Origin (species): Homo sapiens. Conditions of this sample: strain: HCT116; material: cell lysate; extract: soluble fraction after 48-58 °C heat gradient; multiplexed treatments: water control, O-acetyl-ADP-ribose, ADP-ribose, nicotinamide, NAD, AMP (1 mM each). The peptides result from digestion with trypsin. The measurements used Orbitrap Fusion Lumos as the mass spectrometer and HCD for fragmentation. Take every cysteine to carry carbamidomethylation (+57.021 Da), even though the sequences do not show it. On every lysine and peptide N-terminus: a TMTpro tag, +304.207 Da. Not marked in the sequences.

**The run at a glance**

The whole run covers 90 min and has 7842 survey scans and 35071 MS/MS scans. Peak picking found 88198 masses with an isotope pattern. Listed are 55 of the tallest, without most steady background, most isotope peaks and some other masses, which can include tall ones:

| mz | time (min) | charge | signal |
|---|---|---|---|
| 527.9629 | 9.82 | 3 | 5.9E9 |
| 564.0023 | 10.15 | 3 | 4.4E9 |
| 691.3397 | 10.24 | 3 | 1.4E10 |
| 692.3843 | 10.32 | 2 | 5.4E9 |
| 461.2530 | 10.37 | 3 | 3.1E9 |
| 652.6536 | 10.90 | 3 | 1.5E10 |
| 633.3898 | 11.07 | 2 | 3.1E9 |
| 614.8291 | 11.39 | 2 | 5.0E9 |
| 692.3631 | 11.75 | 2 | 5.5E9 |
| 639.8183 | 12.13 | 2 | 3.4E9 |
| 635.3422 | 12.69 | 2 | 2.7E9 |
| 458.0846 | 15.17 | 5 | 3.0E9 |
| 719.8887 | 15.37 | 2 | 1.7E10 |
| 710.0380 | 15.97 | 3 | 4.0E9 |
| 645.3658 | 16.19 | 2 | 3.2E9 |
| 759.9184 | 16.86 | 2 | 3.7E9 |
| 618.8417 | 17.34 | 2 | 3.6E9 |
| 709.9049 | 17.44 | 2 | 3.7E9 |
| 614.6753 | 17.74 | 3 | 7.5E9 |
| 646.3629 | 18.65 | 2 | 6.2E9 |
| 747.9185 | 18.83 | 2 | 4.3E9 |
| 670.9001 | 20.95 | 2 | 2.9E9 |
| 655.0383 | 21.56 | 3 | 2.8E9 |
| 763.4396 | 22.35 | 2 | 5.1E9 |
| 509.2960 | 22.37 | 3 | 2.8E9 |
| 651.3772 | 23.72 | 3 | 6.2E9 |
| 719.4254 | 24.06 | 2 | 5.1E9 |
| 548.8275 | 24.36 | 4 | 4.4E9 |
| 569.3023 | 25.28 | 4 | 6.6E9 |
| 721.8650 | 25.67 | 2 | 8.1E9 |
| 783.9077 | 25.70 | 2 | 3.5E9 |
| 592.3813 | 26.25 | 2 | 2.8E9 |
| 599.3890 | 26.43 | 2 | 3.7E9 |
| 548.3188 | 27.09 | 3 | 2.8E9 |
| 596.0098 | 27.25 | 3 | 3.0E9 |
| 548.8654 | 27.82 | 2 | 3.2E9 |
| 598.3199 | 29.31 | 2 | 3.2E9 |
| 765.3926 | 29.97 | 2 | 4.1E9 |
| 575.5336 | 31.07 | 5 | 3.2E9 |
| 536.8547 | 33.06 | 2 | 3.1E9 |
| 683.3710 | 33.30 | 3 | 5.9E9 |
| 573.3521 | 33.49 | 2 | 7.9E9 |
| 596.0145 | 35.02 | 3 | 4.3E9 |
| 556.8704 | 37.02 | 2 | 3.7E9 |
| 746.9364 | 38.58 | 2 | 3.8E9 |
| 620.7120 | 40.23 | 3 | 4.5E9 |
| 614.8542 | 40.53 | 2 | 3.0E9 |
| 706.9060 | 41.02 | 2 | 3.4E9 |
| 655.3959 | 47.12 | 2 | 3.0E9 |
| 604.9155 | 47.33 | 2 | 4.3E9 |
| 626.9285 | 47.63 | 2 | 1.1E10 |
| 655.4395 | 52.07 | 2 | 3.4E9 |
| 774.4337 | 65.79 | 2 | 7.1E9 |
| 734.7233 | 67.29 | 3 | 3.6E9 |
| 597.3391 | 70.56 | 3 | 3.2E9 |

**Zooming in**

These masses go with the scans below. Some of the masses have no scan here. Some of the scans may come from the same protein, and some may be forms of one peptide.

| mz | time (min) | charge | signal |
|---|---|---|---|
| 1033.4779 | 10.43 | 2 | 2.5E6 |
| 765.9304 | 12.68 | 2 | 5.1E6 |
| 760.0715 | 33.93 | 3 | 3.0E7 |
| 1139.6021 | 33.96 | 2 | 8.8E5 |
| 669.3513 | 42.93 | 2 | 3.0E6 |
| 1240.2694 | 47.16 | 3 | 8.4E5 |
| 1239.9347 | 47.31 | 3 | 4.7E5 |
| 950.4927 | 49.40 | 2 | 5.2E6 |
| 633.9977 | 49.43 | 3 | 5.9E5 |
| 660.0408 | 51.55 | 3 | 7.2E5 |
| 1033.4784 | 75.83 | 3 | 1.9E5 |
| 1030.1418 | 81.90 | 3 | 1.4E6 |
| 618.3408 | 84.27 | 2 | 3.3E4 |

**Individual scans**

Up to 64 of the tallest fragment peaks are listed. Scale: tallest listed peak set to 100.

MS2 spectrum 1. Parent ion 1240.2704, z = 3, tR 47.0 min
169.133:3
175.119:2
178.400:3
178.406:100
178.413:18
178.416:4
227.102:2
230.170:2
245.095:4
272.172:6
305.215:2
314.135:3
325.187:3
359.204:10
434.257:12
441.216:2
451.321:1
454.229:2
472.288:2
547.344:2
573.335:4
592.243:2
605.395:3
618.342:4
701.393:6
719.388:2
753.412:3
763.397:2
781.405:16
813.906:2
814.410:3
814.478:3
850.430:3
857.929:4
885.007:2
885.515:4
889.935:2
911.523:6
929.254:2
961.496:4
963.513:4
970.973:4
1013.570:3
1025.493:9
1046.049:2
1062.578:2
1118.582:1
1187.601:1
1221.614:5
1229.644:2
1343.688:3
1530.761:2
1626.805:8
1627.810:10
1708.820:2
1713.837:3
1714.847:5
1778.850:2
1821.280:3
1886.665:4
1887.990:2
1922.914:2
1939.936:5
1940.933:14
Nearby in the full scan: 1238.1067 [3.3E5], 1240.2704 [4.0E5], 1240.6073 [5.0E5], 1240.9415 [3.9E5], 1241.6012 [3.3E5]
Annotated peaks: [(175.12, "y1 +R"), (272.17, "y2 +P"), (359.20, "y3 +S"), (472.29, "y4 +L"), (573.34, "y5 +T"), (701.39, "y6 +Q"), (814.48, "y7 +L"), (885.52, "y8 +A"), (1013.57, "y9 +Q"), (1229.64, "y11 +SE"), (1343.69, "y12 +N"), (1626.81, "y15 +PGE"), (813.91, "y15²⁺"), (1713.84, "y16 +S"), (1939.94, "y18 +PE"), (434.26, "b1 +E"), (618.34, "b3 +PS"), (781.41, "b4 +Y"), (1025.49, "b6 +PM(ox)"), (1221.61, "b8 +PV"), (1778.85, "b13"), (1922.91, "y18-NH3"), (763.40, "b4-H2O"), (961.50, "b6-CH4SO"), (753.41, "a4"), (314.14, "internal PES"), (325.19, "internal PVQ"), (441.22, "internal PM(ox)PV"), (454.23, "internal PVQE"), (592.24, "internal PSYPM(ox)"), (305.22, "intact tag"), (814.41, "y15²⁺ M+1"), (1627.81, "y15 M+1"), (1714.85, "y16 M+1"), (1940.93, "y18 M+1")]
Candidate: EPSYPM(ox)PVQETQAPESPGENSEQALQTLSPR picked at isotope +1
ID confidence: 0.95
From: Mitochondrial antiviral-signaling protein (MAVS, Q7Z434)

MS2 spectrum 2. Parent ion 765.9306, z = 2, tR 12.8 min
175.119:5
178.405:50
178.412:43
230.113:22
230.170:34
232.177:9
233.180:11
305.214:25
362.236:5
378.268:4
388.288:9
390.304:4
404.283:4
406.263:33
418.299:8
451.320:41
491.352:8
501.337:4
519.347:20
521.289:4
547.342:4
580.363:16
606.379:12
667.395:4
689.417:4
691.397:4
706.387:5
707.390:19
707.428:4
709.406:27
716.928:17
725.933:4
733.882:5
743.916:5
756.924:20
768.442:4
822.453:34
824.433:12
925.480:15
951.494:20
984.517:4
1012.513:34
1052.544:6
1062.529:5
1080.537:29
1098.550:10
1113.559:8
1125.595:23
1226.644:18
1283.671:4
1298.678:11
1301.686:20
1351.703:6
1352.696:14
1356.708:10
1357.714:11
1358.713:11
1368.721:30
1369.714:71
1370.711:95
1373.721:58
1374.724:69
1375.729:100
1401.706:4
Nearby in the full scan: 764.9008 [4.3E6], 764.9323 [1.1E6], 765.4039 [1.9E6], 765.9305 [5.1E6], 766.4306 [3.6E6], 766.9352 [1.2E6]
Annotated peaks: [(451.32, "y1 +K"), (580.36, "y2 +E"), (709.41, "y3 +E"), (824.43, "y4 +D"), (925.48, "y5 +T"), (1012.51, "y6 +S"), (1125.60, "y7 +I"), (406.26, "b1 +T"), (519.35, "b2 +I"), (606.38, "b3 +S"), (707.43, "b4 +T"), (822.45, "b5 +D"), (951.49, "b6 +E"), (1080.54, "b7 +E"), (691.40, "y3-H2O"), (501.34, "b2-H2O"), (689.42, "b4-H2O"), (1062.53, "b7-H2O"), (378.27, "a1"), (491.35, "a2"), (1052.54, "a7"), (756.92, "parent-H2O²⁺"), (305.21, "intact tag")]
Candidate: TISTDEEK
ID confidence: 0.99
From: Rho guanine nucleotide exchange factor 1 (ARHGEF1, Q92888)

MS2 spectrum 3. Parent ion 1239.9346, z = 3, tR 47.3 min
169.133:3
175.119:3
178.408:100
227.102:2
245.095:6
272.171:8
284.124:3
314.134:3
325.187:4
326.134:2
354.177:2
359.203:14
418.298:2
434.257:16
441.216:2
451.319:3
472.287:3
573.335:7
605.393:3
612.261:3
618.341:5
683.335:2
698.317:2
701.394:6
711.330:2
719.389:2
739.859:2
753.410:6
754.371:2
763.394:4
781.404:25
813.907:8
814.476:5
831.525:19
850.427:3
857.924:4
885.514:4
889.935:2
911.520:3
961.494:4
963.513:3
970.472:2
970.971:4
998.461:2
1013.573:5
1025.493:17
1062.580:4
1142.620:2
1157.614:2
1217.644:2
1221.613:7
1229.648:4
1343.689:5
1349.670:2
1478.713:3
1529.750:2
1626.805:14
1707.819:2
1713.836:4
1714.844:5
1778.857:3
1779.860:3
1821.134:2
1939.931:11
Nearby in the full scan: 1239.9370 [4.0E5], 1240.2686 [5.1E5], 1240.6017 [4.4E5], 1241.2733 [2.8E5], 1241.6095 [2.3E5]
Annotated peaks: [(175.12, "y1 +R"), (272.17, "y2 +P"), (359.20, "y3 +S"), (472.29, "y4 +L"), (573.34, "y5 +T"), (701.39, "y6 +Q"), (814.48, "y7 +L"), (885.51, "y8 +A"), (1013.57, "y9 +Q"), (1142.62, "y10 +E"), (1229.65, "y11 +S"), (1343.69, "y12 +N"), (1529.75, "y14 +GE"), (1626.81, "y15 +P"), (813.91, "y15²⁺"), (1713.84, "y16 +S"), (1939.93, "y18 +PE"), (970.47, "y18²⁺"), (434.26, "b1 +E"), (618.34, "b3 +PS"), (781.40, "b4 +Y"), (1025.49, "b6 +PM(ox)"), (1221.61, "b8 +PV"), (1349.67, "b9 +Q"), (1478.71, "b10 +E"), (1707.82, "b12 +TQ"), (1778.86, "b13 +A"), (763.39, "b4-H2O"), (961.49, "b6-CH4SO"), (1157.61, "b8-CH4SO"), (753.41, "a4"), (227.10, "internal PE"), (245.10, "internal PM(ox)"), (284.12, "internal PGE"), (314.13, "internal PES"), (325.19, "internal PVQ"), (441.22, "internal PM(ox)PV"), (683.34, "internal PVQETQ"), (698.32, "internal PM(ox)PVQE"), (970.97, "y18²⁺ M+1"), (1714.84, "y16 M+1"), (1779.86, "b13 M+1")]
Candidate: EPSYPM(ox)PVQETQAPESPGENSEQALQTLSPR
ID confidence: 0.99
From: Mitochondrial antiviral-signaling protein (MAVS, Q7Z434)

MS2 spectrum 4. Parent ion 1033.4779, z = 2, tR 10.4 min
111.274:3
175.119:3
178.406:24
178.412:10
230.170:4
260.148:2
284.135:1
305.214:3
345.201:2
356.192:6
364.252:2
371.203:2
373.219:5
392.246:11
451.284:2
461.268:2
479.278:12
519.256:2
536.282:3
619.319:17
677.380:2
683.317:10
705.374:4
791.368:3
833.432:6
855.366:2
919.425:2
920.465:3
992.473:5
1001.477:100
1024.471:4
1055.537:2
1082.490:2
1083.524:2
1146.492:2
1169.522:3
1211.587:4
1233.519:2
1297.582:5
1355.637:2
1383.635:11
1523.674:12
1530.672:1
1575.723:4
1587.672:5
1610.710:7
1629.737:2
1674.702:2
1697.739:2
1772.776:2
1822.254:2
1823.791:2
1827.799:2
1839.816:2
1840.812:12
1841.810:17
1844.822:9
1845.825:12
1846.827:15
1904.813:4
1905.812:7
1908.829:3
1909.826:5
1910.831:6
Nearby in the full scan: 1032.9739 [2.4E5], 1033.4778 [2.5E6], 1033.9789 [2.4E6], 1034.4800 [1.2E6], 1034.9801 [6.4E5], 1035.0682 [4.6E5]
Annotated peaks: [(175.12, "y1 +R"), (373.22, "y3 +PT"), (536.28, "y4 +Y"), (683.32, "y5 +M(ox)"), (855.37, "y7 +GD"), (1146.49, "y9 +YQ"), (1233.52, "y10 +S"), (1587.67, "y13 +PEQ"), (1674.70, "y14 +S"), (392.25, "b1 +S"), (479.28, "b2 +S"), (705.37, "b4 +PE"), (833.43, "b5 +Q"), (920.47, "b6 +S"), (1083.52, "b7 +Y"), (1211.59, "b8 +Q"), (1383.64, "b10 +GD"), (1530.67, "b11 +M(ox)"), (356.19, "y3-NH3"), (519.26, "y4-NH3"), (619.32, "y5-CH4SO"), (791.37, "y7-CH4SO"), (919.43, "y8-CH4SO"), (1082.49, "y9-CH4SO"), (1169.52, "y10-CH4SO"), (1297.58, "y11-CH4SO"), (1523.67, "y13-CH4SO"), (1610.71, "y14-CH4SO"), (461.27, "b2-H2O"), (1629.74, "b12-CH4SO"), (1772.78, "b13-H2O"), (364.25, "a1"), (451.28, "a2"), (677.38, "a4"), (1055.54, "a7"), (1355.64, "a10"), (1001.48, "parent-CH4SO²⁺"), (1024.47, "parent-H2O²⁺"), (305.21, "intact tag")]
Candidate: SSPEQSYQGDM(ox)YPTR
ID confidence: 0.99
From: G-protein coupled receptor family C group 5 member C (GPRC5C, Q9NQ84)

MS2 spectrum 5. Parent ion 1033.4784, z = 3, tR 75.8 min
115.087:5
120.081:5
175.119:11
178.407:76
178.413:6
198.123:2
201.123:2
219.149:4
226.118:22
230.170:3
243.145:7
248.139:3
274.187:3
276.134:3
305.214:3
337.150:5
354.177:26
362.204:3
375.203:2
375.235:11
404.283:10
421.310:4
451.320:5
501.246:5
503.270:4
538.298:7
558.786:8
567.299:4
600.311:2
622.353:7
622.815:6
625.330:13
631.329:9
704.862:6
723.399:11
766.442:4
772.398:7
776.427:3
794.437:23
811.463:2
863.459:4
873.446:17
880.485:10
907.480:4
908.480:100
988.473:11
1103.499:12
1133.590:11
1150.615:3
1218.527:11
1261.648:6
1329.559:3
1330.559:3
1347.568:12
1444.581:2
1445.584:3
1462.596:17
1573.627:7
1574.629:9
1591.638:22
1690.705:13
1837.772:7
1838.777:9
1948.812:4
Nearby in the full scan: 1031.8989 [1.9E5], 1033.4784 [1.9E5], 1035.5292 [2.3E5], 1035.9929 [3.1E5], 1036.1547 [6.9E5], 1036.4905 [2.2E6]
Annotated peaks: [(175.12, "y1 +R"), (274.19, "y2 +V"), (375.24, "y3 +T"), (538.30, "y4 +Y"), (625.33, "y5 +S"), (772.40, "y6 +F"), (873.45, "y7 +T"), (988.47, "y8 +D"), (1103.50, "y9 +D"), (1218.53, "y10 +D"), (1347.57, "y11 +E"), (1462.60, "y12 +D"), (1591.64, "y13 +E"), (1690.71, "y14 +V"), (1837.77, "y15 +F"), (404.28, "b1 +V"), (622.35, "b2 +W(diox)"), (723.40, "b3 +T"), (794.44, "b4 +A"), (908.48, "b5 +N"), (1133.59, "b7 +PQ"), (1261.65, "b8 +Q"), (1329.56, "y11-H2O"), (1444.58, "y12-H2O"), (1573.63, "y13-H2O"), (1948.81, "y16-NH3"), (776.43, "b4-H2O"), (766.44, "a4"), (880.49, "a5"), (198.12, "internal PQ-CO"), (201.12, "internal TV"), (226.12, "internal PQ"), (248.14, "internal QF-CO"), (276.13, "internal QF"), (354.18, "internal PQQ"), (375.20, "internal QFV"), (501.25, "internal PQQF"), (600.31, "internal PQQFV"), (120.08, "F immonium"), (305.21, "intact tag"), (1330.56, "y11-H2O M+1"), (1445.58, "y12-H2O M+1"), (1574.63, "y13-H2O M+1"), (1838.78, "y15 M+1")]
Candidate: VW(diox)TANPQQFVEDEDDDTFSYTVR
ID confidence: 0.90
From: Importin-9 (IPO9, Q96P70)

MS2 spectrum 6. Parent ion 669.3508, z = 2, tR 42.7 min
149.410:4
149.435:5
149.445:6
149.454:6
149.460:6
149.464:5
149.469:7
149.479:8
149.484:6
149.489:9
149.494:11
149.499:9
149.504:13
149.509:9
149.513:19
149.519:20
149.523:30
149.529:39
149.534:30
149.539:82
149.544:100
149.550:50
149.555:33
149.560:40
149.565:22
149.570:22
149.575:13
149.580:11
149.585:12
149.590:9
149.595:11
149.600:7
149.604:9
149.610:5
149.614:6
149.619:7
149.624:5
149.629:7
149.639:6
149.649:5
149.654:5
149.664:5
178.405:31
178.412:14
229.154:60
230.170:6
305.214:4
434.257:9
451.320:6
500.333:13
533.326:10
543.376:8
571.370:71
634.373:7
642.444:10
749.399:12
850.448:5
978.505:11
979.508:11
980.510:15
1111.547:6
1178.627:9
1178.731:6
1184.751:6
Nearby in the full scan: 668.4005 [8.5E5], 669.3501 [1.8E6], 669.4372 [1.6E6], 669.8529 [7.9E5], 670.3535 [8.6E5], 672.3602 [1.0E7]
Annotated peaks: [(229.15, "y2 +PL"), (434.26, "b1 +E"), (533.33, "b2 +V"), (634.37, "b3 +T"), (749.40, "b4 +D"), (850.45, "b5 +T"), (978.51, "b6 +Q"), (305.21, "intact tag"), (979.51, "b6 M+1")]
Candidate: EVTDTQMPL
ID confidence: 0.80
From: Importin-9 (IPO9, Q96P70), if the peptide is right

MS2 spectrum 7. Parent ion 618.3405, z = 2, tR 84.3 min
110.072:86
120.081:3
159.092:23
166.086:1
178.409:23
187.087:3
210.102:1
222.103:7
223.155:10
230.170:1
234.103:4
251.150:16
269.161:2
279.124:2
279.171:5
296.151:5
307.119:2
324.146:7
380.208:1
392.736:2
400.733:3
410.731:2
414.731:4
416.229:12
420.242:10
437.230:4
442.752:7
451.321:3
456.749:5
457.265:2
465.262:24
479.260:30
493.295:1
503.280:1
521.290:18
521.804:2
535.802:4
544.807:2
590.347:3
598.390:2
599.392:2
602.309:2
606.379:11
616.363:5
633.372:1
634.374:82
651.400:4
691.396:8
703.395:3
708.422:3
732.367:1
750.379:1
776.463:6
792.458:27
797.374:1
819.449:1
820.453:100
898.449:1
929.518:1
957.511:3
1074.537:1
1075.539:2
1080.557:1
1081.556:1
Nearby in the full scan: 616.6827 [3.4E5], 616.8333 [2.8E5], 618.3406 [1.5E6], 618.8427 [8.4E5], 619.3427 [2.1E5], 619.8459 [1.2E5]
Annotated peaks: [(166.09, "y1 +F"), (279.17, "y2 +L"), (416.23, "y3 +H"), (602.31, "y4 +W"), (420.24, "b1 +D"), (521.29, "b2 +T"), (634.37, "b3 +L"), (820.45, "b4 +W"), (957.51, "b5 +H"), (479.26, "b5²⁺"), (535.80, "b6²⁺ +L"), (503.28, "b2-H2O"), (616.36, "b3-H2O"), (493.30, "a2"), (606.38, "a3"), (792.46, "a4"), (929.52, "a5"), (223.16, "internal HL-CO"), (251.15, "internal HL"), (296.15, "internal WH-CO"), (324.15, "internal WH"), (437.23, "internal LWH"), (110.07, "H immonium"), (120.08, "F immonium"), (159.09, "W immonium")]
Candidate: DTLWHLF
ID confidence: 0.99
From: Mitochondrial antiviral-signaling protein (MAVS, Q7Z434)

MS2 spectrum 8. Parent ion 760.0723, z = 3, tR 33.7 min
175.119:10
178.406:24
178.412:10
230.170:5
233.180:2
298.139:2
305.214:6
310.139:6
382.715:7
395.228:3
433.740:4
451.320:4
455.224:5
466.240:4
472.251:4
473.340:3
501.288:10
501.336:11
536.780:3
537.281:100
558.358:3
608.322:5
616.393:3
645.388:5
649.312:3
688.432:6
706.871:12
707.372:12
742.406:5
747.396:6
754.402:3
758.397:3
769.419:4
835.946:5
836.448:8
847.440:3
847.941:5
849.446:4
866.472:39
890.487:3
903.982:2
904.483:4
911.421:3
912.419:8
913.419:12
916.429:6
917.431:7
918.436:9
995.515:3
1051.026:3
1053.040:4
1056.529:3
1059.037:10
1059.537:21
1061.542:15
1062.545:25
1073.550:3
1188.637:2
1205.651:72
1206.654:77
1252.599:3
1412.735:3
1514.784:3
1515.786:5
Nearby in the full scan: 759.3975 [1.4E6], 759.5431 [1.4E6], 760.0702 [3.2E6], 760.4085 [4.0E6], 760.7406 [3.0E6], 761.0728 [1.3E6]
Annotated peaks: [(175.12, "y1 +R"), (472.25, "y4 +PAE"), (769.42, "y7 +PSL"), (866.47, "y8 +P"), (433.74, "y8²⁺"), (995.52, "y9 +E"), (1205.65, "y11 +PL"), (1514.78, "y14 +PPD"), (835.95, "y15²⁺ +R"), (608.32, "b3 +TSD"), (382.72, "b4²⁺ +R"), (1073.55, "b7 +PPD"), (537.28, "b7²⁺"), (1412.74, "b10 +PLE"), (706.87, "b10²⁺"), (847.44, "b13²⁺ +PPS"), (903.98, "b14²⁺ +L"), (455.22, "y4-NH3"), (849.45, "y8-NH3"), (747.40, "b4-NH3"), (1056.53, "b7-NH3"), (754.40, "parent-NH3³⁺"), (298.14, "internal PAE"), (310.14, "internal PPD"), (395.23, "internal PPSL"), (466.24, "internal DRPP"), (305.21, "intact tag"), (707.37, "b10²⁺ M+1"), (836.45, "y15²⁺ M+1"), (847.94, "b13²⁺ M+1"), (904.48, "b14²⁺ M+1"), (1206.65, "y11 M+1"), (1515.79, "y14 M+1")]
Candidate: TSDRPPDPLEPPSLPAER
ID confidence: 0.99
From: Mitochondrial antiviral-signaling protein (MAVS, Q7Z434)

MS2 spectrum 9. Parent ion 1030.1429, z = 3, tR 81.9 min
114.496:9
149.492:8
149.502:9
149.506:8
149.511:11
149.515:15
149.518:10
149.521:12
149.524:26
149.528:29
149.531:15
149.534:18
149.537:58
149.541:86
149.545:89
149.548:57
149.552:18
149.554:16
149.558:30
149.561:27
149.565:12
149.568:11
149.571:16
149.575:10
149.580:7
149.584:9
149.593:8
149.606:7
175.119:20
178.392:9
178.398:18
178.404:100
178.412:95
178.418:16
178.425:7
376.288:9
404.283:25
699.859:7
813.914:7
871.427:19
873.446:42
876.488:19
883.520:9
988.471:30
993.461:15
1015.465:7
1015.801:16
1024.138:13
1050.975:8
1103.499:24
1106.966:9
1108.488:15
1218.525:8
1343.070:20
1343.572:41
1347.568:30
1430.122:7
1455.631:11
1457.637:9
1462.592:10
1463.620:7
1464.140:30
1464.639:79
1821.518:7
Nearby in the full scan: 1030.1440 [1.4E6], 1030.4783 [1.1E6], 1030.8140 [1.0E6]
Annotated peaks: [(175.12, "y1 +R"), (873.45, "y7"), (988.47, "y8 +D"), (1103.50, "y9 +D"), (1218.53, "y10 +D"), (1347.57, "y11 +E"), (1462.59, "y12 +D"), (1106.97, "y18²⁺"), (1343.07, "y22²⁺"), (404.28, "b1 +V"), (876.49, "b5"), (376.29, "a1"), (1024.14, "parent-H2O³⁺"), (1343.57, "y22²⁺ M+1")]
Candidate: VWTANPQQFVEDEDDDTFSYTVR plus a sodium ion in place of a proton (+21.982 Da), site not determined
ID confidence: 0.40
From: Importin-9 (IPO9, Q96P70), if the peptide is right

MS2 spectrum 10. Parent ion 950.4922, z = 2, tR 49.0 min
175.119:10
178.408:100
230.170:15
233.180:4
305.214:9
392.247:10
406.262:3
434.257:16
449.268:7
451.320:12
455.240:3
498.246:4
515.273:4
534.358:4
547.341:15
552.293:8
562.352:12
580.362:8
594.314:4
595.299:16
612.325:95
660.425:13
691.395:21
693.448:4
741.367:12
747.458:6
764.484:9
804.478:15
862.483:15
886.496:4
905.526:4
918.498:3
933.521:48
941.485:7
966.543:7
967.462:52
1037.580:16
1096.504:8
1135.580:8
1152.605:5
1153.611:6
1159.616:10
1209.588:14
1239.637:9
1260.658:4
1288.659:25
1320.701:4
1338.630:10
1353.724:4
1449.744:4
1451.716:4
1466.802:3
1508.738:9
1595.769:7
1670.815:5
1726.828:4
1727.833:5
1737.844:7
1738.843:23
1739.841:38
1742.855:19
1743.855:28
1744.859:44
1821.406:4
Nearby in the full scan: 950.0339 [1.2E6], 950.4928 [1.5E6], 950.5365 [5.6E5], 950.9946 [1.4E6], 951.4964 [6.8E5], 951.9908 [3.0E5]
Annotated peaks: [(175.12, "y1 +R"), (515.27, "y4 +PGW"), (612.33, "y5 +P"), (741.37, "y6 +E"), (967.46, "y8 +PE"), (1096.50, "y9 +E"), (1209.59, "y10 +L"), (1338.63, "y11 +E"), (1451.72, "y12 +L"), (1508.74, "y13 +G"), (392.25, "b1 +S"), (449.27, "b2 +G"), (562.35, "b3 +L"), (691.40, "b4 +E"), (804.48, "b5 +L"), (933.52, "b6 +E"), (1159.62, "b8 +PE"), (1288.66, "b9 +E"), (498.25, "y4-NH3"), (595.30, "y5-NH3"), (534.36, "a3"), (905.53, "a6"), (1260.66, "a9"), (941.49, "parent-H2O²⁺"), (305.21, "intact tag")]
Candidate: SGLELEPEEPPGWR
ID confidence: 0.99
From: Rho guanine nucleotide exchange factor 1 (ARHGEF1, Q92888)

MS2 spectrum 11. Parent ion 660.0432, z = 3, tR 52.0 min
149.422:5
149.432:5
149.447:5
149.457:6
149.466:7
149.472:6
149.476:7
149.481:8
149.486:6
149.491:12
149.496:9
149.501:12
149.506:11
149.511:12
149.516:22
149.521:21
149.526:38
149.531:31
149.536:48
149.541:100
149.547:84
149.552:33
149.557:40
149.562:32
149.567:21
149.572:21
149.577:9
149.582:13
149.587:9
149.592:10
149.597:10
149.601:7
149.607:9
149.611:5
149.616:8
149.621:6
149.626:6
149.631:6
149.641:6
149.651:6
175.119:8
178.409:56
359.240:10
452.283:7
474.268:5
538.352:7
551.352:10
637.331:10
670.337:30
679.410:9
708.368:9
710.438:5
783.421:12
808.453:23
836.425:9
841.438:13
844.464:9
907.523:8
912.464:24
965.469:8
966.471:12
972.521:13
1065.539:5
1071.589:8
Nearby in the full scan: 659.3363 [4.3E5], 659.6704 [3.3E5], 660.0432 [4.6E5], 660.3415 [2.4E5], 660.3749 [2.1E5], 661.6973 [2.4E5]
Annotated peaks: [(175.12, "y1 +R"), (844.46, "y8"), (972.52, "y9 +Q"), (1071.59, "y10 +V"), (452.28, "b1 +F"), (551.35, "b2 +V"), (679.41, "b3 +Q"), (808.45, "b4 +E"), (907.52, "b5 +V")]
Candidate: FVQEVVQSQQVAVGR
ID confidence: 0.90
From: Rho guanine nucleotide exchange factor 1 (ARHGEF1, Q92888)

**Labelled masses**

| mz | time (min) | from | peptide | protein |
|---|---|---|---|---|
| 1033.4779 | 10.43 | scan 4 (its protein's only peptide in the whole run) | SSPEQSYQGDM(ox)YPTR | GPRC5C (rests on one peptide) |
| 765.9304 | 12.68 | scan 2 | TISTDEEK | ARHGEF1 |
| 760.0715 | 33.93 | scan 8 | TSDRPPDPLEPPSLPAER | MAVS |
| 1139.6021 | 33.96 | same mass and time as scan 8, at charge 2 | TSDRPPDPLEPPSLPAER | MAVS |
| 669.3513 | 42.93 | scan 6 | EVTDTQMPL (uncertain) | IPO9, if the peptide is right |
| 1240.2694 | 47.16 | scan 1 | EPSYPM(ox)PVQETQAPESPGENSEQALQTLSPR picked at isotope +1 | MAVS |
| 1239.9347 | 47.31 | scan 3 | EPSYPM(ox)PVQETQAPESPGENSEQALQTLSPR | MAVS |
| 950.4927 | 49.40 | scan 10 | SGLELEPEEPPGWR | ARHGEF1 |
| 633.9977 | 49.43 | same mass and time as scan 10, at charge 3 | SGLELEPEEPPGWR | ARHGEF1 |
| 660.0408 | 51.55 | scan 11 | FVQEVVQSQQVAVGR | ARHGEF1 |
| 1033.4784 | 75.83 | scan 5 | VW(diox)TANPQQFVEDEDDDTFSYTVR | IPO9 |
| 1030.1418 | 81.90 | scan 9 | VWTANPQQFVEDEDDDTFSYTVR with a sodium ion in place of a proton (+21.982 Da) (unlocalised) (only a guess) | IPO9, if the peptide is right |
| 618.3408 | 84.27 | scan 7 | DTLWHLF | MAVS |

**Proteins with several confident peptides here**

- Scans 1, 3, 7 and 8: 3 peptides of Mitochondrial antiviral-signaling protein (MAVS, Q7Z434). These scans cover residues 53-59, 99-116 and 137-167 of its 540 residues.
- Scans 2, 10 and 11: 3 peptides of Rho guanine nucleotide exchange factor 1 (ARHGEF1, Q92888). These scans cover residues 138-152, 207-214 and 386-399 of its 912 residues.